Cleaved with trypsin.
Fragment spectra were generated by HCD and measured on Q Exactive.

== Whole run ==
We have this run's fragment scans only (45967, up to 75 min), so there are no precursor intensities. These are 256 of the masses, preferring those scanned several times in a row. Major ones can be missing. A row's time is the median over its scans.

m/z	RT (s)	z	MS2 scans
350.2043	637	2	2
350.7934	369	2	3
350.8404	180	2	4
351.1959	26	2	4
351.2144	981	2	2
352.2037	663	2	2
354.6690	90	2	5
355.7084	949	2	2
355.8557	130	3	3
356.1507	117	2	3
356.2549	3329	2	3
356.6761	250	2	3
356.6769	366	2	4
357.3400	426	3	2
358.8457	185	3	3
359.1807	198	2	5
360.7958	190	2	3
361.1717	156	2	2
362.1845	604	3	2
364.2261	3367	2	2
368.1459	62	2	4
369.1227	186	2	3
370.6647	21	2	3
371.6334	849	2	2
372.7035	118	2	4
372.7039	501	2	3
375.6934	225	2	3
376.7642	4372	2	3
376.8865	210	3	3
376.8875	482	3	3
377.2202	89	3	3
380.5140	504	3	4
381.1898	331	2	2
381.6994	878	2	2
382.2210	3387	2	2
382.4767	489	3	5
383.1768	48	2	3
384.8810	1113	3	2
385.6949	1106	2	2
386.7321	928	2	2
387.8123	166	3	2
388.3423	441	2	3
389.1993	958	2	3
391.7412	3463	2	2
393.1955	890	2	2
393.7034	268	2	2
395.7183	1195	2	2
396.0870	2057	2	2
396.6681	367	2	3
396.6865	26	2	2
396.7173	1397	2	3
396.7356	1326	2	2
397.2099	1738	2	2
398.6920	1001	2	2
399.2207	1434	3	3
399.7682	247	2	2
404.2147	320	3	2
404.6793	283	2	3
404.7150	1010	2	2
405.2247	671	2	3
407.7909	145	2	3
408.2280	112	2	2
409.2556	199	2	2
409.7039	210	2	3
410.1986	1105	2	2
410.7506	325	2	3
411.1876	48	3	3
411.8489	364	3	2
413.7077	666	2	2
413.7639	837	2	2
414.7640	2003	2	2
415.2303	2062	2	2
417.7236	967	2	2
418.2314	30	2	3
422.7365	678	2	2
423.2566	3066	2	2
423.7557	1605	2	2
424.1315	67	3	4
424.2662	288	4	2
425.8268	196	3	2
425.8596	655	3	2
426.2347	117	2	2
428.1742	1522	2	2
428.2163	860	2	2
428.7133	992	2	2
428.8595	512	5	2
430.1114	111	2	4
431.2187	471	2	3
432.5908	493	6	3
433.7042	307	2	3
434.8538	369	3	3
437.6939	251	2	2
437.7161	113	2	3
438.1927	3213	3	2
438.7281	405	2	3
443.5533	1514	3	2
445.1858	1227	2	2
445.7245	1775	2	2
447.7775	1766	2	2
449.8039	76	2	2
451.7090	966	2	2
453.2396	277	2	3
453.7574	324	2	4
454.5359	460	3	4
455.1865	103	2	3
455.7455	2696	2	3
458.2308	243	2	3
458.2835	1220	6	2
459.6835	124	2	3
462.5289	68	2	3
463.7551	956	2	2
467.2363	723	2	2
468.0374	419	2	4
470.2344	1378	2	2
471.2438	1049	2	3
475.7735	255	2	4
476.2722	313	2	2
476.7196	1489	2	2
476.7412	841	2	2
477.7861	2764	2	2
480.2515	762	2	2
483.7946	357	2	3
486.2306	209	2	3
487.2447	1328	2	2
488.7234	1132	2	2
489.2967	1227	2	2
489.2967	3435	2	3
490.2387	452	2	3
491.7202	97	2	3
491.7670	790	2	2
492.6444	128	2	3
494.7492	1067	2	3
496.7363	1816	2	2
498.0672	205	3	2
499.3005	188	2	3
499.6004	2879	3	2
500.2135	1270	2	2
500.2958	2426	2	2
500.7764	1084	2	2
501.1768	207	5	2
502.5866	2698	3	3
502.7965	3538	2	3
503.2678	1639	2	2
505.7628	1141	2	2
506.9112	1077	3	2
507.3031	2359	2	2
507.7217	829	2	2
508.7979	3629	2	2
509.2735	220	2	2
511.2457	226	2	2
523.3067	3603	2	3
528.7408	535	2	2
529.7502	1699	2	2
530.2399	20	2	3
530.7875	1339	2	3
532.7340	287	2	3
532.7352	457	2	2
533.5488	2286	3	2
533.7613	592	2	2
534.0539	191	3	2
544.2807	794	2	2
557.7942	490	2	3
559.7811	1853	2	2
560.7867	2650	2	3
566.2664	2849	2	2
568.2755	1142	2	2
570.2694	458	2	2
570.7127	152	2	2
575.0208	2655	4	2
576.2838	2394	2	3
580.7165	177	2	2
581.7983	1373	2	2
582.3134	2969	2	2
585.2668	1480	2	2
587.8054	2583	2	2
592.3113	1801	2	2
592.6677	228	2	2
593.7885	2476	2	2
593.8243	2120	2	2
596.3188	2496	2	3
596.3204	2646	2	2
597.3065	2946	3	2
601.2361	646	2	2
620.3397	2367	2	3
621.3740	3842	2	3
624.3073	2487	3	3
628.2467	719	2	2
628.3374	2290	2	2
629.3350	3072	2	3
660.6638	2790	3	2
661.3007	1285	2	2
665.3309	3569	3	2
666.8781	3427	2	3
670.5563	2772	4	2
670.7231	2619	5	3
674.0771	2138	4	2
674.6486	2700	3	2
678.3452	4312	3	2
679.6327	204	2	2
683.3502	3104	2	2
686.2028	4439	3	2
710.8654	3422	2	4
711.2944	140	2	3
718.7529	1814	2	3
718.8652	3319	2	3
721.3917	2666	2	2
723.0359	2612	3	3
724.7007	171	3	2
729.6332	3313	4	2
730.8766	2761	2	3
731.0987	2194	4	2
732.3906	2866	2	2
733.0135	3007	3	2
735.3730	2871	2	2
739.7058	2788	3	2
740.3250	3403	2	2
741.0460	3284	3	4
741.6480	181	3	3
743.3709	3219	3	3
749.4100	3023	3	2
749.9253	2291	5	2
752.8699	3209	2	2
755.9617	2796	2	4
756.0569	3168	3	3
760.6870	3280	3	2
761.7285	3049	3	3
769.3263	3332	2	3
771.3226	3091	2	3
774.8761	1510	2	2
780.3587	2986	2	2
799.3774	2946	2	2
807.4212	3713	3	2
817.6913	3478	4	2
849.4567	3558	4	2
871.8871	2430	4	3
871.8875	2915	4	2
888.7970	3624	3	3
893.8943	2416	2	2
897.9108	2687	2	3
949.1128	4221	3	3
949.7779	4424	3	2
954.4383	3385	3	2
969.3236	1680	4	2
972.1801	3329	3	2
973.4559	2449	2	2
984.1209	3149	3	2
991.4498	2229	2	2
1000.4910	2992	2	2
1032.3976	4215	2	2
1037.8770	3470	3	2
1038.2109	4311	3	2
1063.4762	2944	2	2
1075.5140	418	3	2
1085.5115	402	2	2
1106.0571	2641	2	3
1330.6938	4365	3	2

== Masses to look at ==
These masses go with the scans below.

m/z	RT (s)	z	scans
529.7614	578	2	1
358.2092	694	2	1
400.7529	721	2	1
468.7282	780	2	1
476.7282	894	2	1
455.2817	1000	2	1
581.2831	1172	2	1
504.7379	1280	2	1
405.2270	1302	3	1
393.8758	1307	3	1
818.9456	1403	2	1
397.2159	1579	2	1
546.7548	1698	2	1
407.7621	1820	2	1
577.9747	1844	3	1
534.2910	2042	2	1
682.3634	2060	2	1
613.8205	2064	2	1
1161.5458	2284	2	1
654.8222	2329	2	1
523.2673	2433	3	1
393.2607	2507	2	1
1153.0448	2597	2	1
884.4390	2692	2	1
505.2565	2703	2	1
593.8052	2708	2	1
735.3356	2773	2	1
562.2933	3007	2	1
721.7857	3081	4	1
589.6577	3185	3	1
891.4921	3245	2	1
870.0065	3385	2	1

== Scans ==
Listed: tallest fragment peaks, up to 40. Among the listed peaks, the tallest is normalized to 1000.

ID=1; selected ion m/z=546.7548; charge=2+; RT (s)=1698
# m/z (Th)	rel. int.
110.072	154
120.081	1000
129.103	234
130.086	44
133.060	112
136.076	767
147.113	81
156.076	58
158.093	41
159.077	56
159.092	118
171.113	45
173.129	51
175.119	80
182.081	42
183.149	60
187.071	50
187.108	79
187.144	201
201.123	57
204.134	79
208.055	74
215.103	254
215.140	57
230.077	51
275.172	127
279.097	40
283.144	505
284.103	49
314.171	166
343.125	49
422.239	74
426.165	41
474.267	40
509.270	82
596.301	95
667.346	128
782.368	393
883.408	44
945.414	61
Candidates:
  FYDASSFAGK	0.99
Labelled peaks: imm(F) (120.081), y1-H2O+ (129.103), y1-NH3+ (130.086), imm(Y) (136.076), y1+ (147.113), internal-AS (159.077), internal-DA (187.071), y2-NH3+ (187.108), y2+ (204.134), y3+ (275.172), internal-YD (279.097), a2+ (283.144), y4+ (422.239), b3+ (426.165), y5+ (509.270), y6+ (596.301), y7+ (667.346), y8+ (782.368)

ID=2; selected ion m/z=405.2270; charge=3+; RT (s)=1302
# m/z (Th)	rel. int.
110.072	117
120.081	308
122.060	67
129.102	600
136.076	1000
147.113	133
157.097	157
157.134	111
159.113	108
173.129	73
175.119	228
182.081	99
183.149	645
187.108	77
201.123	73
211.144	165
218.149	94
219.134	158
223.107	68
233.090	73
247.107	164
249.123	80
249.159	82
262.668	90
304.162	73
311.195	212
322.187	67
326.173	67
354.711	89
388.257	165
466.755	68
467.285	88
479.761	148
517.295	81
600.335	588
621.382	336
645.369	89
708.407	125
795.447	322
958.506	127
Candidates:
  VGVYSSPHLVR	0.99
Labelled peaks: imm(H) (110.072), a2+ (129.102), imm(Y) (136.076), b2+ (157.097), y1+ (175.119), y4++ (262.668), y5++ (311.195), y6++ (354.711), y8++ (479.761), y5+ (621.382), y6+ (708.407), y7+ (795.447), y8+ (958.506)

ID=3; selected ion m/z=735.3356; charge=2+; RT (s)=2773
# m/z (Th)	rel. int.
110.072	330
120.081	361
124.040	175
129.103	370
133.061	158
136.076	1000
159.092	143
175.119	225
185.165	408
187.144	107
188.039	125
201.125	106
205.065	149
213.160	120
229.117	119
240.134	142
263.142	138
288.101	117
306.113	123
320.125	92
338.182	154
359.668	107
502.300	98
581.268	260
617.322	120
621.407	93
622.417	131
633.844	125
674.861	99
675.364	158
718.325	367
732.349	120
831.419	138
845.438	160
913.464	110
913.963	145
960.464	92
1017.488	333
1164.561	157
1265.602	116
Candidates:
  GM(+15.99)TFGDIDDIVDR	0.99
Labelled peaks: imm(F) (120.081), y1+ (175.119), b2+ (205.065), b3-H2O+ (288.101), b3+ (306.113), internal-FGD (320.125), y4+ (502.300), y5+ (617.322), y6+ (732.349), y7+ (845.438), y8+ (960.464), y9+ (1017.488), y10+ (1164.561), y11+ (1265.602)

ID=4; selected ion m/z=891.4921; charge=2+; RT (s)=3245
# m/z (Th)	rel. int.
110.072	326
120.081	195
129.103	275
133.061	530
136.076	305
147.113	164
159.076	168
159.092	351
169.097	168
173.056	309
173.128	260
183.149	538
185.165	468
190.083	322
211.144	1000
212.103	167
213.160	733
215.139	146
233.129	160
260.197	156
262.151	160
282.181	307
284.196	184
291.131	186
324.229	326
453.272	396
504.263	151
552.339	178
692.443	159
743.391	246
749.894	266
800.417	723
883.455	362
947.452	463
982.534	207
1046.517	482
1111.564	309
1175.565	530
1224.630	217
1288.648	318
Candidates:
  LVAPLIEVM(+15.99)GPAADELK	0.99
Labelled peaks: y1-H2O+ (129.103), y1+ (147.113), a2+ (185.165), b2+ (213.160), y2+ (260.197), internal-APL (282.181), b3+ (284.196), internal-PLI (324.229), internal-PLIE (453.272), y4+ (504.263), internal-PLIEV (552.339), y7+ (743.391), y14++ (749.894), y8+ (800.417), y9-CH4SO+ (883.455), y9+ (947.452), y10+ (1046.517), y11-CH4SO+ (1111.564), y11+ (1175.565), y12+ (1288.648)

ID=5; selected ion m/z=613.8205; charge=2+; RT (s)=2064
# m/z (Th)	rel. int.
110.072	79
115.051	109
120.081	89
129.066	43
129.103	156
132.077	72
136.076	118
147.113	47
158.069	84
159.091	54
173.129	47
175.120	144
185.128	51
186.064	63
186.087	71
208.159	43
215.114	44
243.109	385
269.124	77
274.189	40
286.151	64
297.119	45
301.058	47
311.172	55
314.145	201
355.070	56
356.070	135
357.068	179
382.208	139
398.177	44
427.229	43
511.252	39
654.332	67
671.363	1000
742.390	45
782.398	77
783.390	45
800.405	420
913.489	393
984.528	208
Candidates:
  GGQALEPWNVR	0.99
Labelled peaks: b2+ (115.051), imm(W) (159.091), y1+ (175.120), internal-AL (185.128), internal-GQ (186.087), a3+ (215.114), b3+ (243.109), y2+ (274.189), a4+ (286.151), b4-NH3+ (297.119), b4+ (314.145), b5+ (427.229), y5-NH3+ (654.332), y5+ (671.363), y6-H2O+ (782.398), y6+ (800.405), y7+ (913.489), y8+ (984.528)

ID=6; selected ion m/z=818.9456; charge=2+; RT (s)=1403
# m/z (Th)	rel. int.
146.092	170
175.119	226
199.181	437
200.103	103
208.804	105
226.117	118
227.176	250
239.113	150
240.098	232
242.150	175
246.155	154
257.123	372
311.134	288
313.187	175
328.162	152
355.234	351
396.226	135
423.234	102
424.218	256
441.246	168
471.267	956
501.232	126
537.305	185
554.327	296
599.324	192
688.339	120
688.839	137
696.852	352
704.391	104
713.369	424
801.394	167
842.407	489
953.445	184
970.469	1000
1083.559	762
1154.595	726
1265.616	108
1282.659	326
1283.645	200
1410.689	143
Candidates:
  LIQQAIQENQPQAR	0.99
Labelled peaks: y1+ (175.119), a2+ (199.181), internal-QA (200.103), internal-QP (226.117), b2+ (227.176), internal-IQ (242.150), y2+ (246.155), internal-QQ (257.123), internal-QAI (313.187), internal-QQA (328.162), b3+ (355.234), internal-IQQA (441.246), y4+ (471.267), b5-NH3+ (537.305), b5+ (554.327), y5+ (599.324), y12-H2O++ (696.852), y6+ (713.369), y7+ (842.407), y8-NH3+ (953.445), y8+ (970.469), y9+ (1083.559), y10+ (1154.595), y11-NH3+ (1265.616), y11+ (1282.659), y12+ (1410.689)

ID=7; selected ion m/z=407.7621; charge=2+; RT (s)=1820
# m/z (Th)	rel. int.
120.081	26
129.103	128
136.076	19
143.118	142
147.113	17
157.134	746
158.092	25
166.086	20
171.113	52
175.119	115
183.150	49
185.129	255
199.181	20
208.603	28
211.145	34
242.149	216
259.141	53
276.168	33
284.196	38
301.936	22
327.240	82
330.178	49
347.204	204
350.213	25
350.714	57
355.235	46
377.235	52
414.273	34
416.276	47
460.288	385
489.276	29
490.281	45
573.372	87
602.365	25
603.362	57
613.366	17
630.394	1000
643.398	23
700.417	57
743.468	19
Candidates:
  AVAILTAR	0.90
Labelled peaks: a2+ (143.118), y1-NH3+ (158.092), b2+ (171.113), y1+ (175.119), b3+ (242.149), internal-VAI (284.196), a4+ (327.240), y3-NH3+ (330.178), y3+ (347.204), b4+ (355.235), y4+ (460.288), y5+ (573.372)

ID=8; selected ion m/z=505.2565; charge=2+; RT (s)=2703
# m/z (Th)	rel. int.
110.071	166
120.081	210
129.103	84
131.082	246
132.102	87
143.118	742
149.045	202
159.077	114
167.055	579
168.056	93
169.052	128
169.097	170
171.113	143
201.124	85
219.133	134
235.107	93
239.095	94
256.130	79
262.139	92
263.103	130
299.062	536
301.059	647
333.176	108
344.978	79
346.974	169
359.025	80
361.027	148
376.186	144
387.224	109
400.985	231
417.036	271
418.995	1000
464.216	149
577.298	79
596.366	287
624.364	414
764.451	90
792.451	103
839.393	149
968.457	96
Candidates:
  GIDFLMADK	0.90
Labelled peaks: imm(F) (120.081), y1-H2O+ (129.103), a2+ (143.118), b2+ (171.113), y2+ (262.139), y3+ (333.176), y4+ (464.216), y5+ (577.298), y7+ (839.393)

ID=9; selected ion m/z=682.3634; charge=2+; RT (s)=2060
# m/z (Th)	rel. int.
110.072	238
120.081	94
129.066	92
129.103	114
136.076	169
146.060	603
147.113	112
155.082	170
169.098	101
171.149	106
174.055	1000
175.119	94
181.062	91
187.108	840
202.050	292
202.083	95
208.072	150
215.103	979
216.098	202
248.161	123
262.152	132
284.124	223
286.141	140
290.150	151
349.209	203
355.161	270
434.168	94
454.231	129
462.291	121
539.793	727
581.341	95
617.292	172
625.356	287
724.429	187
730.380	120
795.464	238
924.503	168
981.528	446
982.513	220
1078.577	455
Candidates:
  DVAPGEAVYITTK	0.99
Labelled peaks: y1-H2O+ (129.103), imm(Y) (136.076), y1+ (147.113), internal-PG (155.082), internal-AP (169.098), a2+ (187.108), b2+ (215.103), y2+ (248.161), internal-PGE (284.124), b3+ (286.141), y3+ (349.209), internal-APGE (355.161), internal-PGEAV (454.231), y4+ (462.291), y10++ (539.793), internal-PGEAVY (617.292), y5+ (625.356), y6+ (724.429), y7+ (795.464), y8+ (924.503), y9+ (981.528), y10+ (1078.577)

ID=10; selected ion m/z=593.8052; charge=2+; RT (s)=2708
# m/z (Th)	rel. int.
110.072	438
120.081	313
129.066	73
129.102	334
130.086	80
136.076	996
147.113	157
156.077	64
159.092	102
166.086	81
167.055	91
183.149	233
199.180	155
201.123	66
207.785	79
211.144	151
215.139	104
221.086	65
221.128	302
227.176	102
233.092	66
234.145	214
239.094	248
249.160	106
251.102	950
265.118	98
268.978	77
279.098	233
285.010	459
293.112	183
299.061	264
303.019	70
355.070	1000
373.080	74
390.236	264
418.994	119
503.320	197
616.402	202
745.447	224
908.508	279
Candidates:
  DYYEILGVSK	0.99
Labelled peaks: y1-H2O+ (129.102), y1-NH3+ (130.086), imm(Y) (136.076), y1+ (147.113), internal-IL-CO (199.180), internal-IL (227.176), y2+ (234.145), a2+ (251.102), internal-YE-CO (265.118), b2+ (279.098), internal-YE (293.112), y4+ (390.236), y5+ (503.320), y6+ (616.402), y7+ (745.447), y8+ (908.508)

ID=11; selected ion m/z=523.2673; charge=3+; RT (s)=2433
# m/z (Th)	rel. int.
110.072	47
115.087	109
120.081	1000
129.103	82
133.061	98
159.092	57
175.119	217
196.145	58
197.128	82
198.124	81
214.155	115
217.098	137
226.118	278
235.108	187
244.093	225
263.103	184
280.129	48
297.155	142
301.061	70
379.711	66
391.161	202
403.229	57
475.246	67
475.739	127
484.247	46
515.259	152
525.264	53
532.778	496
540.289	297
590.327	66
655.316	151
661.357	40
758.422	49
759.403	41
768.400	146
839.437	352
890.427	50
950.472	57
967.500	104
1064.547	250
Candidates:
  FDQLPQALDHLDR	0.99
Labelled peaks: imm(H) (110.072), imm(F) (120.081), y1+ (175.119), internal-PQ-CO (198.124), internal-PQ (226.118), a2+ (235.108), internal-DQ (244.093), b2+ (263.103), internal-PQA (297.155), b3+ (391.161), y3+ (403.229), y8-H2O++ (475.246), y8-NH3++ (475.739), y8++ (484.247), internal-PQALD (525.264), y9++ (532.778), y4+ (540.289), y5+ (655.316), y6+ (768.400), y7+ (839.437), y8-NH3+ (950.472), y8+ (967.500), y9+ (1064.547)

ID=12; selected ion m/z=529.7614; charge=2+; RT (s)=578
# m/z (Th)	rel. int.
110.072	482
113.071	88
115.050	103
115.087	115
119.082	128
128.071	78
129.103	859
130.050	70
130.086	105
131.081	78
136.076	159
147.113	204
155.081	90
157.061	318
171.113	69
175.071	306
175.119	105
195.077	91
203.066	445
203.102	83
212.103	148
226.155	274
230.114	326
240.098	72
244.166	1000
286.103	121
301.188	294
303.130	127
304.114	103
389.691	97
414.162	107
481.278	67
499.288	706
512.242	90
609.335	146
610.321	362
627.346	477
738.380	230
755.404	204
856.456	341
Candidates:
  SDTQQGPTPK	0.99
Labelled peaks: y1-H2O+ (129.103), y1-NH3+ (130.086), y1+ (147.113), internal-GP (155.081), a2+ (175.071), b2+ (203.066), internal-TQ-H2O (212.103), y2-H2O+ (226.155), internal-TQ (230.114), y2+ (244.166), b3-H2O+ (286.103), b3+ (304.114), b4-H2O+ (414.162), y5-H2O+ (481.278), y5+ (499.288), y6-H2O+ (609.335), y6-NH3+ (610.321), y6+ (627.346), y7-NH3+ (738.380), y7+ (755.404), y8+ (856.456)

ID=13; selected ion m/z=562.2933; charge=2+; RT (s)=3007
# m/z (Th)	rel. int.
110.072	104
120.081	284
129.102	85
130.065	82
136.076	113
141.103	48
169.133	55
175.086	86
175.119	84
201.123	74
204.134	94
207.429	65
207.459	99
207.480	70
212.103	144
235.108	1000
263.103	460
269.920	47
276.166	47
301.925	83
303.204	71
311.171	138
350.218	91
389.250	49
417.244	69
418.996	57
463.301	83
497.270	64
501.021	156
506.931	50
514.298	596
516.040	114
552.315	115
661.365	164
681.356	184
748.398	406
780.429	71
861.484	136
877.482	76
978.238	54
Candidates:
  DFISFPNVGK	0.99
Labelled peaks: imm(F) (120.081), y1-H2O+ (129.102), internal-IS (201.123), y2+ (204.134), internal-PN (212.103), a2+ (235.108), b2+ (263.103), y3+ (303.204), internal-PNV (311.171), y4+ (417.244), y5-NH3+ (497.270), y5+ (514.298), y6+ (661.365), y7+ (748.398), y8+ (861.484)

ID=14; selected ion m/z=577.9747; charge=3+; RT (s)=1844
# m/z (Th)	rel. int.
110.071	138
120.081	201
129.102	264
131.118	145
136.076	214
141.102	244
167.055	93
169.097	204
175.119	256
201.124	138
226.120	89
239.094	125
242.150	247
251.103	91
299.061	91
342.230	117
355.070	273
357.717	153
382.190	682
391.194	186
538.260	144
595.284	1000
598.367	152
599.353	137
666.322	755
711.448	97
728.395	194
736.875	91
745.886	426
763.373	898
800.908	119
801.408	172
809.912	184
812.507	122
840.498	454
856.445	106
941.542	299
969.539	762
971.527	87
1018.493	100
Candidates: unidentified

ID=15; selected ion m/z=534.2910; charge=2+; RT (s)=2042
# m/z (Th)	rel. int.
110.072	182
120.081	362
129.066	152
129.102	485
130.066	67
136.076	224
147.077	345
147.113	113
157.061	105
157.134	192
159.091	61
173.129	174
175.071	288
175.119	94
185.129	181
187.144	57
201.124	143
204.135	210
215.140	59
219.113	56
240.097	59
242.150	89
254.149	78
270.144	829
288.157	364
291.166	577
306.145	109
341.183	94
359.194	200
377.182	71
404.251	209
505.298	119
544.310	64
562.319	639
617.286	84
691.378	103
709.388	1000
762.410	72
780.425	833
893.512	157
Candidates:
  SSLAFGTLSGK	0.99
Labelled peaks: imm(F) (120.081), y1-H2O+ (129.102), a2+ (147.077), y1+ (147.113), b2-H2O+ (157.061), internal-LA-CO (157.134), internal-SL-CO (173.129), b2+ (175.071), internal-LA (185.129), internal-TL-CO (187.144), internal-SL (201.124), y2+ (204.135), internal-TL (215.140), internal-AF (219.113), b3-H2O+ (270.144), b3+ (288.157), y3+ (291.166), internal-FGT (306.145), b4-H2O+ (341.183), b4+ (359.194), internal-AFGT (377.182), y4+ (404.251), y5+ (505.298), y6-H2O+ (544.310), y6+ (562.319), y7-H2O+ (691.378), y7+ (709.388), y8-H2O+ (762.410), y8+ (780.425), y9+ (893.512)

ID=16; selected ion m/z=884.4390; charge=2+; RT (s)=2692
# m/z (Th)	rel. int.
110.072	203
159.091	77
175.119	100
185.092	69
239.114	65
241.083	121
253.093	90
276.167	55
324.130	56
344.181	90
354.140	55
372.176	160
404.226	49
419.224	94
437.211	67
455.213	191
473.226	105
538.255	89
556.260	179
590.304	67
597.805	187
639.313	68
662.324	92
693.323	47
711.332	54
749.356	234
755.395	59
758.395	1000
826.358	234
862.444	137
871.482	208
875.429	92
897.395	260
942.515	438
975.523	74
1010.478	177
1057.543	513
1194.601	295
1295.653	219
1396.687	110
Candidates:
  (+42.01)-TDLTTHDALPAWQTR	0.99
Labelled peaks: imm(H) (110.072), imm(W) (159.091), y1+ (175.119), internal-TH (239.114), b2-H2O+ (241.083), internal-HD (253.093), y2+ (276.167), internal-HDA (324.130), a3+ (344.181), internal-THD (354.140), b3+ (372.176), y3+ (404.226), b4-H2O+ (455.213), b4+ (473.226), b5-H2O+ (556.260), y4+ (590.304), y10++ (597.805), b6-H2O+ (693.323), b6+ (711.332), y13++ (755.395), y6+ (758.395), b7+ (826.358), y7+ (871.482), p-H2O++ (875.429), b8+ (897.395), y8+ (942.515), b9+ (1010.478), y9+ (1057.543), y10+ (1194.601), y11+ (1295.653), y12+ (1396.687)

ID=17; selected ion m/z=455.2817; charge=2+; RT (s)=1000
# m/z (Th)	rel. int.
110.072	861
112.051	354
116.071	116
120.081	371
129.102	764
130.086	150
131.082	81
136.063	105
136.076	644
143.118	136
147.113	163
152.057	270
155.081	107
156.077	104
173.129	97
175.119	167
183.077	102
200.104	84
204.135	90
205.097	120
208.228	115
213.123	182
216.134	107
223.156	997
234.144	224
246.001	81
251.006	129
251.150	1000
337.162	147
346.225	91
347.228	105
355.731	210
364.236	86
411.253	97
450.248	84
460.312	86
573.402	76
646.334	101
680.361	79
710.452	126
Candidates:
  AQHLLLSK	0.99
Labelled peaks: imm(H) (110.072), y1-H2O+ (129.102), y1-NH3+ (130.086), y1+ (147.113), b2-NH3+ (183.077), b2+ (200.104), y2-H2O+ (216.134), y2+ (234.144), b3+ (337.162), y3+ (347.228), y6++ (355.731), internal-HLL (364.236), y7-NH3++ (411.253), b4+ (450.248), y4+ (460.312), y5+ (573.402), y6+ (710.452)

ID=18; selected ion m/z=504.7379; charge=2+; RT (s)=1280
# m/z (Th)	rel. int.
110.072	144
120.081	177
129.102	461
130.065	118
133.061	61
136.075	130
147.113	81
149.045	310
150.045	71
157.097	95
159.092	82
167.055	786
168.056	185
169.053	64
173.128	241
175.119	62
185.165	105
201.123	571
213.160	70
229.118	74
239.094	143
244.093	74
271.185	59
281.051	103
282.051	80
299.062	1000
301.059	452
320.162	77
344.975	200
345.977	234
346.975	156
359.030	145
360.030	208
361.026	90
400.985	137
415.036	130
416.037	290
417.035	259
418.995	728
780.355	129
Candidates: no reliable match

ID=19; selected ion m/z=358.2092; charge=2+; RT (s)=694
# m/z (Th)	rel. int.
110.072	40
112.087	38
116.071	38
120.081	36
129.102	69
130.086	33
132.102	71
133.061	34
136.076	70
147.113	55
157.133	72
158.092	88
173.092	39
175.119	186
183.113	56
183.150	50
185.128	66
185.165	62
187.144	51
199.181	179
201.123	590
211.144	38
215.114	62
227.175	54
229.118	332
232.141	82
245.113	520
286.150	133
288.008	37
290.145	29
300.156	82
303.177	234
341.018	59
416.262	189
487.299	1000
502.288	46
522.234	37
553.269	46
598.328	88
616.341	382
Candidates:
  VEAIAGR	0.99
Labelled peaks: imm(R-NH3) (112.087), internal-AI-CO (157.133), y1-NH3+ (158.092), y1+ (175.119), internal-AI (185.128), a2+ (201.123), y2-NH3+ (215.114), b2+ (229.118), y2+ (232.141), y3-NH3+ (286.150), b3+ (300.156), y3+ (303.177), y4+ (416.262), y5+ (487.299), y6-H2O+ (598.328), y6+ (616.341)

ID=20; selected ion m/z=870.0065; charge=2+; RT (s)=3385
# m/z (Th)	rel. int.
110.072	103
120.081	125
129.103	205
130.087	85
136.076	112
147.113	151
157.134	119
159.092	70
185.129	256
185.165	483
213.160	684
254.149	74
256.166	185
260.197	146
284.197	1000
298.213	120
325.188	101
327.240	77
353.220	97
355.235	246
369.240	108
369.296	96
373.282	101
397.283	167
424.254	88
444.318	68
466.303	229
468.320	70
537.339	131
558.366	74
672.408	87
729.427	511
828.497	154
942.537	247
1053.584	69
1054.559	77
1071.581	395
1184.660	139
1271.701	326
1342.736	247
Candidates:
  VIALASIENVGNNALLK	0.99
Labelled peaks: y1-H2O+ (129.103), y1-NH3+ (130.087), y1+ (147.113), internal-IA-CO (157.134), internal-IA (185.129), a2+ (185.165), b2+ (213.160), internal-ALA (256.166), y2+ (260.197), b3+ (284.197), internal-IAL (298.213), y3+ (373.282), b4+ (397.283), y4+ (444.318), b5+ (468.320), b6-H2O+ (537.339), y5+ (558.366), y6+ (672.408), y7+ (729.427), y8+ (828.497), y9+ (942.537), y10-NH3+ (1054.559), y10+ (1071.581), y11+ (1184.660), y12+ (1271.701), y13+ (1342.736)

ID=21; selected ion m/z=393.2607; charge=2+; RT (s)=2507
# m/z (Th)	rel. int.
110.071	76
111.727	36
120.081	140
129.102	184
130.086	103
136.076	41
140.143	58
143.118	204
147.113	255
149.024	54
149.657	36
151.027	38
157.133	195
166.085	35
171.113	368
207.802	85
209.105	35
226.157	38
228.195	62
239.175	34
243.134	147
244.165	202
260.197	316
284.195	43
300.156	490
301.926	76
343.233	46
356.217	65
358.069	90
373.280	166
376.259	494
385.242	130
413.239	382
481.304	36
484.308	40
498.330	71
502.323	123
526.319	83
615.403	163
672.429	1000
Candidates:
  IGLEILK	0.98
Labelled peaks: y1-H2O+ (129.102), y1-NH3+ (130.086), a2+ (143.118), y1+ (147.113), b2+ (171.113), internal-LE (243.134), y2+ (260.197), b3+ (284.195), internal-GLE (300.156), internal-LEI (356.217), y3+ (373.280), a4+ (385.242), b4+ (413.239), y4-H2O+ (484.308), a5+ (498.330), y4+ (502.323), b5+ (526.319), y5+ (615.403), y6+ (672.429)

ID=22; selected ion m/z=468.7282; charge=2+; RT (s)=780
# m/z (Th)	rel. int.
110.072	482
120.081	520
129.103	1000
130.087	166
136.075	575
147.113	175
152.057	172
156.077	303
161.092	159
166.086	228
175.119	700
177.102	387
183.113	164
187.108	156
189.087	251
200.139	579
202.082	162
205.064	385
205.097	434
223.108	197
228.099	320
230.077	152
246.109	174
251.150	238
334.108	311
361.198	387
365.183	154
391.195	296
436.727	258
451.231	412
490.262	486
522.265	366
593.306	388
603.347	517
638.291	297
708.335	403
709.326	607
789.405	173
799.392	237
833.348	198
Candidates:
  M(+15.99)GEIVTDR	0.99
Labelled peaks: y1+ (175.119), b2+ (205.064), b3+ (334.108), y3+ (391.195), p-CH4SO++ (436.727), y4+ (490.262), y5+ (603.347), y7+ (789.405)
Probable co-eluting peptide: NDDAAFER, 2+, precursor 469.21. Ions: b2+ (230.077), y3+ (451.231), y4+ (522.265), y5+ (593.306), y6+ (708.335)

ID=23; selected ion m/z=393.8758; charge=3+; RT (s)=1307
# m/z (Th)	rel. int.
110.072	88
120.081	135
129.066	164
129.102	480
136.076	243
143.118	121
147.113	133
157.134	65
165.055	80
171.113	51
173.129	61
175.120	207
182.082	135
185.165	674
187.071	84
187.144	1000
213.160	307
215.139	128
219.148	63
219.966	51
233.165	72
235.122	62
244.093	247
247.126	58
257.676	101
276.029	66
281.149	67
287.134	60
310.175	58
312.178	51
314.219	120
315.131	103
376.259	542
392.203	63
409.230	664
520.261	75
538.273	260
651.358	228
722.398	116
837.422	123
Candidates:
  TLGADALEPHR	0.99
Labelled peaks: imm(H) (110.072), internal-GA (129.066), internal-LG-CO (143.118), internal-LG (171.113), y1+ (175.120), internal-AD (187.071), a2+ (187.144), b2+ (215.139), internal-GAD (244.093), y2+ (312.178), internal-GADA (315.131), y3-NH3+ (392.203), y3+ (409.230), y4-H2O+ (520.261), y4+ (538.273), y5+ (651.358), y6+ (722.398), y7+ (837.422)

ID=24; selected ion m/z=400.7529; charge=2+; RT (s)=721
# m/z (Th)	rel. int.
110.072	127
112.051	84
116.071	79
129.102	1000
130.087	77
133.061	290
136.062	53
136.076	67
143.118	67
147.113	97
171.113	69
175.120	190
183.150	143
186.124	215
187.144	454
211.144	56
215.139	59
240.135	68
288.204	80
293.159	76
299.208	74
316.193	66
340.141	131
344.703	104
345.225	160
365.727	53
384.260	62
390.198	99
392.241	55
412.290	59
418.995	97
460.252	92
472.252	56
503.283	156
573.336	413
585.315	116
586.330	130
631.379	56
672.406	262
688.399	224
Candidates:
  KVLDAVR	0.85
Labelled peaks: y1+ (175.120), b2-NH3+ (211.144), y3+ (345.225), p-NH3++ (392.241), y4+ (460.252), y5+ (573.336), y6+ (672.406)

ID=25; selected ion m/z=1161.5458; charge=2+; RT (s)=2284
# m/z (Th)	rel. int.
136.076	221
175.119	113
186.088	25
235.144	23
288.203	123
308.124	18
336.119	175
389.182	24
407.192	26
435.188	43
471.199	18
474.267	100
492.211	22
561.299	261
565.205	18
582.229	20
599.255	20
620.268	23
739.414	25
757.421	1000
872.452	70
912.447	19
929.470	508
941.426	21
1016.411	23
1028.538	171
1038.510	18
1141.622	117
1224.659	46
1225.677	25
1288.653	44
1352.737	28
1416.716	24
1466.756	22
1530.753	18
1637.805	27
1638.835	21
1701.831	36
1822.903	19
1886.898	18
Candidates:
  GDYVGQGNNQM(+15.99)LVGDPVSGEIR at M+1	0.99
Labelled peaks: imm(Y) (136.076), y1+ (175.119), internal-GQ (186.088), y2+ (288.203), a3+ (308.124), b3+ (336.119), internal-QM(+15.99)L (389.182), a4+ (407.192), b4+ (435.188), y4+ (474.267), b5+ (492.211), y5+ (561.299), b6+ (620.268), y7-H2O+ (739.414), y7+ (757.421), y8+ (872.452), y9-NH3+ (912.447), y9+ (929.470), b10-NH3+ (1016.411), y10+ (1028.538), y11+ (1141.622), y12-CH4SO+ (1224.659), y12+ (1288.653), y13+ (1416.716), y14-CH4SO+ (1466.756), y14+ (1530.753), y16+ (1701.831), y18-CH4SO+ (1822.903), y18+ (1886.898)

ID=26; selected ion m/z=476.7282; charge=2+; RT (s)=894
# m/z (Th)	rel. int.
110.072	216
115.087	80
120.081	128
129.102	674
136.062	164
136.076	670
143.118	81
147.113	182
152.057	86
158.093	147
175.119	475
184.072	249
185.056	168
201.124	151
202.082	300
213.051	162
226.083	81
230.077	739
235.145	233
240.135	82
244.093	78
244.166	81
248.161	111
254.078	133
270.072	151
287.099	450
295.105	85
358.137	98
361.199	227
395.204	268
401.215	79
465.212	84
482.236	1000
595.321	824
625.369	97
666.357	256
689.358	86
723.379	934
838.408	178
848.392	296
Candidates:
  NDGALSGYR	0.99
Labelled peaks: imm(Y) (136.076), y1-NH3+ (158.093), y1+ (175.119), internal-LS (201.124), a2+ (202.082), b2-NH3+ (213.051), b2+ (230.077), internal-DGA (244.093), b3-NH3+ (270.072), b3+ (287.099), b4+ (358.137), y3+ (395.204), y4-NH3+ (465.212), y4+ (482.236), y5+ (595.321), y6+ (666.357), y7+ (723.379), y8+ (838.408)

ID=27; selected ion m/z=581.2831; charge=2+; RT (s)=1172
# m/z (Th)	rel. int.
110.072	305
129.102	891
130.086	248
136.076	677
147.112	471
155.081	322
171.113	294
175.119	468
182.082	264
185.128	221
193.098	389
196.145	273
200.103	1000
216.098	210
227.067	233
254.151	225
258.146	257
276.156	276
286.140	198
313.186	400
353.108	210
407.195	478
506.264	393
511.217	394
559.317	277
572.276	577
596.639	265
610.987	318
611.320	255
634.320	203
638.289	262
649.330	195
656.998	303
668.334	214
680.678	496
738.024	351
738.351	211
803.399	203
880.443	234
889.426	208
Candidates:
  QDGNLQVMEK	0.50
  QDGNIQVMEK	0.50
I/L variants: identical fragment masses.
Labelled peaks (first sequence): y1-H2O+ (129.102), y1-NH3+ (130.086), y1+ (147.112), a2+ (216.098), b2-NH3+ (227.067), y2-H2O+ (258.146), y2+ (276.156), y3+ (407.195), y4+ (506.264), b5-NH3+ (511.217), p-H2O++ (572.276), y5+ (634.320), b6-H2O+ (638.289)

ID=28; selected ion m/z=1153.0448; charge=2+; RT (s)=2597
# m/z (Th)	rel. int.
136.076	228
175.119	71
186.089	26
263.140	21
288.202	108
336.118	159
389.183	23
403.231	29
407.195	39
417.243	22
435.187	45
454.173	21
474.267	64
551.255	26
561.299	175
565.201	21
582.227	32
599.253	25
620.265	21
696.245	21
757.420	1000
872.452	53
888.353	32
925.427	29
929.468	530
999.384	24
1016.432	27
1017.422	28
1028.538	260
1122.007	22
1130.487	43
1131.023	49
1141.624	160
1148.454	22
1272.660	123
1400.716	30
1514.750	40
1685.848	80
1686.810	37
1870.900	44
Candidates:
  GDYVGQGNNQMLVGDPVSGEIR	0.99
Labelled peaks: imm(Y) (136.076), y1+ (175.119), internal-GQ (186.089), internal-YV (263.140), y2+ (288.202), b3+ (336.118), a4+ (407.195), y3+ (417.243), b4+ (435.187), y4+ (474.267), y5+ (561.299), b6+ (620.265), y7+ (757.420), y8+ (872.452), b9-NH3+ (888.353), y9+ (929.468), y10+ (1028.538), y11+ (1141.624), y12+ (1272.660), y13+ (1400.716), y14+ (1514.750), y16+ (1685.848), y18+ (1870.900)

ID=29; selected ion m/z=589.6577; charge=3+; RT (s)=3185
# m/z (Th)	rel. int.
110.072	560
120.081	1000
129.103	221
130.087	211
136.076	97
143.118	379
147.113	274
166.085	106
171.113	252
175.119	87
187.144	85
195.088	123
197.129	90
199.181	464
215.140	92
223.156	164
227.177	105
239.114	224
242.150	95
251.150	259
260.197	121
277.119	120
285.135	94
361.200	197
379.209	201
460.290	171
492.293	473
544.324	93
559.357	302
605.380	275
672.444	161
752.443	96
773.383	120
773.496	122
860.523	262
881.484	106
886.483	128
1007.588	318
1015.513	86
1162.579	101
Candidates:
  HLQLIFEINDHFLK	0.99
Labelled peaks: imm(H) (110.072), imm(F) (120.081), y1-H2O+ (129.103), y1-NH3+ (130.087), y1+ (147.113), internal-LI-CO (199.181), a2+ (223.156), internal-LI (227.177), internal-LQ (242.150), b2+ (251.150), y2+ (260.197), internal-FE (277.119), internal-HF (285.135), b3-H2O+ (361.200), b3+ (379.209), b4+ (492.293), y4+ (544.324), b5+ (605.380), b6+ (752.443), y6+ (773.383), b7+ (881.484), y7+ (886.483), y8+ (1015.513), y9+ (1162.579)

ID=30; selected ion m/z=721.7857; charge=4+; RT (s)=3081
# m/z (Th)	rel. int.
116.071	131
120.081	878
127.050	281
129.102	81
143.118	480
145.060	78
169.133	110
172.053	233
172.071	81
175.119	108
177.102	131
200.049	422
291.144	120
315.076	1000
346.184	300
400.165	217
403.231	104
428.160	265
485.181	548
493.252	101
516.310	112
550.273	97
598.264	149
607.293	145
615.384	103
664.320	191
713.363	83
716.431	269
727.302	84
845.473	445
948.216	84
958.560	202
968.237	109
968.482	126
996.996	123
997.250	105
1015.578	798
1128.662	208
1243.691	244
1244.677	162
Candidates: unidentified

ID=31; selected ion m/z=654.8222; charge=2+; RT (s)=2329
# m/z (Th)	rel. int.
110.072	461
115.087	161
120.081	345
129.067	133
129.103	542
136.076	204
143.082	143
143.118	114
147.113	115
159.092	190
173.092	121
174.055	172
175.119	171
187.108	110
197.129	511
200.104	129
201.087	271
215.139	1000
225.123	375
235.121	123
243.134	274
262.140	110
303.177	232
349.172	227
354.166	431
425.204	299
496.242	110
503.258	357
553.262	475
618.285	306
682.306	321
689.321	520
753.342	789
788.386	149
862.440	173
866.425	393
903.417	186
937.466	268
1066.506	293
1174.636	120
Candidates:
  EIEALAEGFSDK	0.99
Labelled peaks: imm(F) (120.081), y1-H2O+ (129.103), y1+ (147.113), internal-EA-CO (173.092), internal-EA (201.087), a2+ (215.139), b2-H2O+ (225.123), b2+ (243.134), y2+ (262.140), y3+ (349.172), b3-H2O+ (354.166), b4-H2O+ (425.204), y4+ (496.242), y5+ (553.262), y6+ (682.306), y7+ (753.342), y8+ (866.425), y9+ (937.466), y10+ (1066.506)

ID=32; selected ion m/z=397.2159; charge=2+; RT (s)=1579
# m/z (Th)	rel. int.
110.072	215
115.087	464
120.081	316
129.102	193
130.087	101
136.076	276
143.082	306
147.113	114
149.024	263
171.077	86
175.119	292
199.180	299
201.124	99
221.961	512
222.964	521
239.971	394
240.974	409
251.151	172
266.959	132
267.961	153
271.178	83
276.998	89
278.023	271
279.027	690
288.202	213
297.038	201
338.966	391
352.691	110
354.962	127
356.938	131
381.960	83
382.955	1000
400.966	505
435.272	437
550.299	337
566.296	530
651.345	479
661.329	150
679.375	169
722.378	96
Candidates:
  AATDFLR	0.99
Labelled peaks: a2+ (115.087), imm(F) (120.081), b2+ (143.082), y1+ (175.119), y2-NH3+ (271.178), y2+ (288.202), y6-H2O++ (352.691), y3+ (435.272), y4+ (550.299), y5+ (651.345), y6+ (722.378)

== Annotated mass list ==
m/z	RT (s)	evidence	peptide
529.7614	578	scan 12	SDTQQGPTPK
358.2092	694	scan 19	VEAIAGR
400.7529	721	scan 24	KVLDAVR
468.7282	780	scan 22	M(+15.99)GEIVTDR
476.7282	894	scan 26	NDGALSGYR
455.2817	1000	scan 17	AQHLLLSK
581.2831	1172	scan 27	QDGNLQVMEK (I or L uncertain)
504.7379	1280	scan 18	unknown
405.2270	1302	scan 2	VGVYSSPHLVR
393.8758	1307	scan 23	TLGADALEPHR
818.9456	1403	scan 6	LIQQAIQENQPQAR
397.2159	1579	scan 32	AATDFLR
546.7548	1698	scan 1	FYDASSFAGK
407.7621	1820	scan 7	AVAILTAR
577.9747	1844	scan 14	unknown
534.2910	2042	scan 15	SSLAFGTLSGK
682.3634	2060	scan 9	DVAPGEAVYITTK
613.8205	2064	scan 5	GGQALEPWNVR
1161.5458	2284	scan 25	GDYVGQGNNQM(+15.99)LVGDPVSGEIR at M+1
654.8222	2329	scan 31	EIEALAEGFSDK
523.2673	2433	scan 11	FDQLPQALDHLDR
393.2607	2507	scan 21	IGLEILK
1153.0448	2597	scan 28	GDYVGQGNNQMLVGDPVSGEIR
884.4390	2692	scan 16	(+42.01)-TDLTTHDALPAWQTR
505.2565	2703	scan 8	GIDFLMADK
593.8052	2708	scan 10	DYYEILGVSK
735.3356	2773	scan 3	GM(+15.99)TFGDIDDIVDR
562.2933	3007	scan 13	DFISFPNVGK
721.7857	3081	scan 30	unknown
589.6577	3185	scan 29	HLQLIFEINDHFLK
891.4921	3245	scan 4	LVAPLIEVM(+15.99)GPAADELK
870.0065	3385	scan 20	VIALASIENVGNNALLK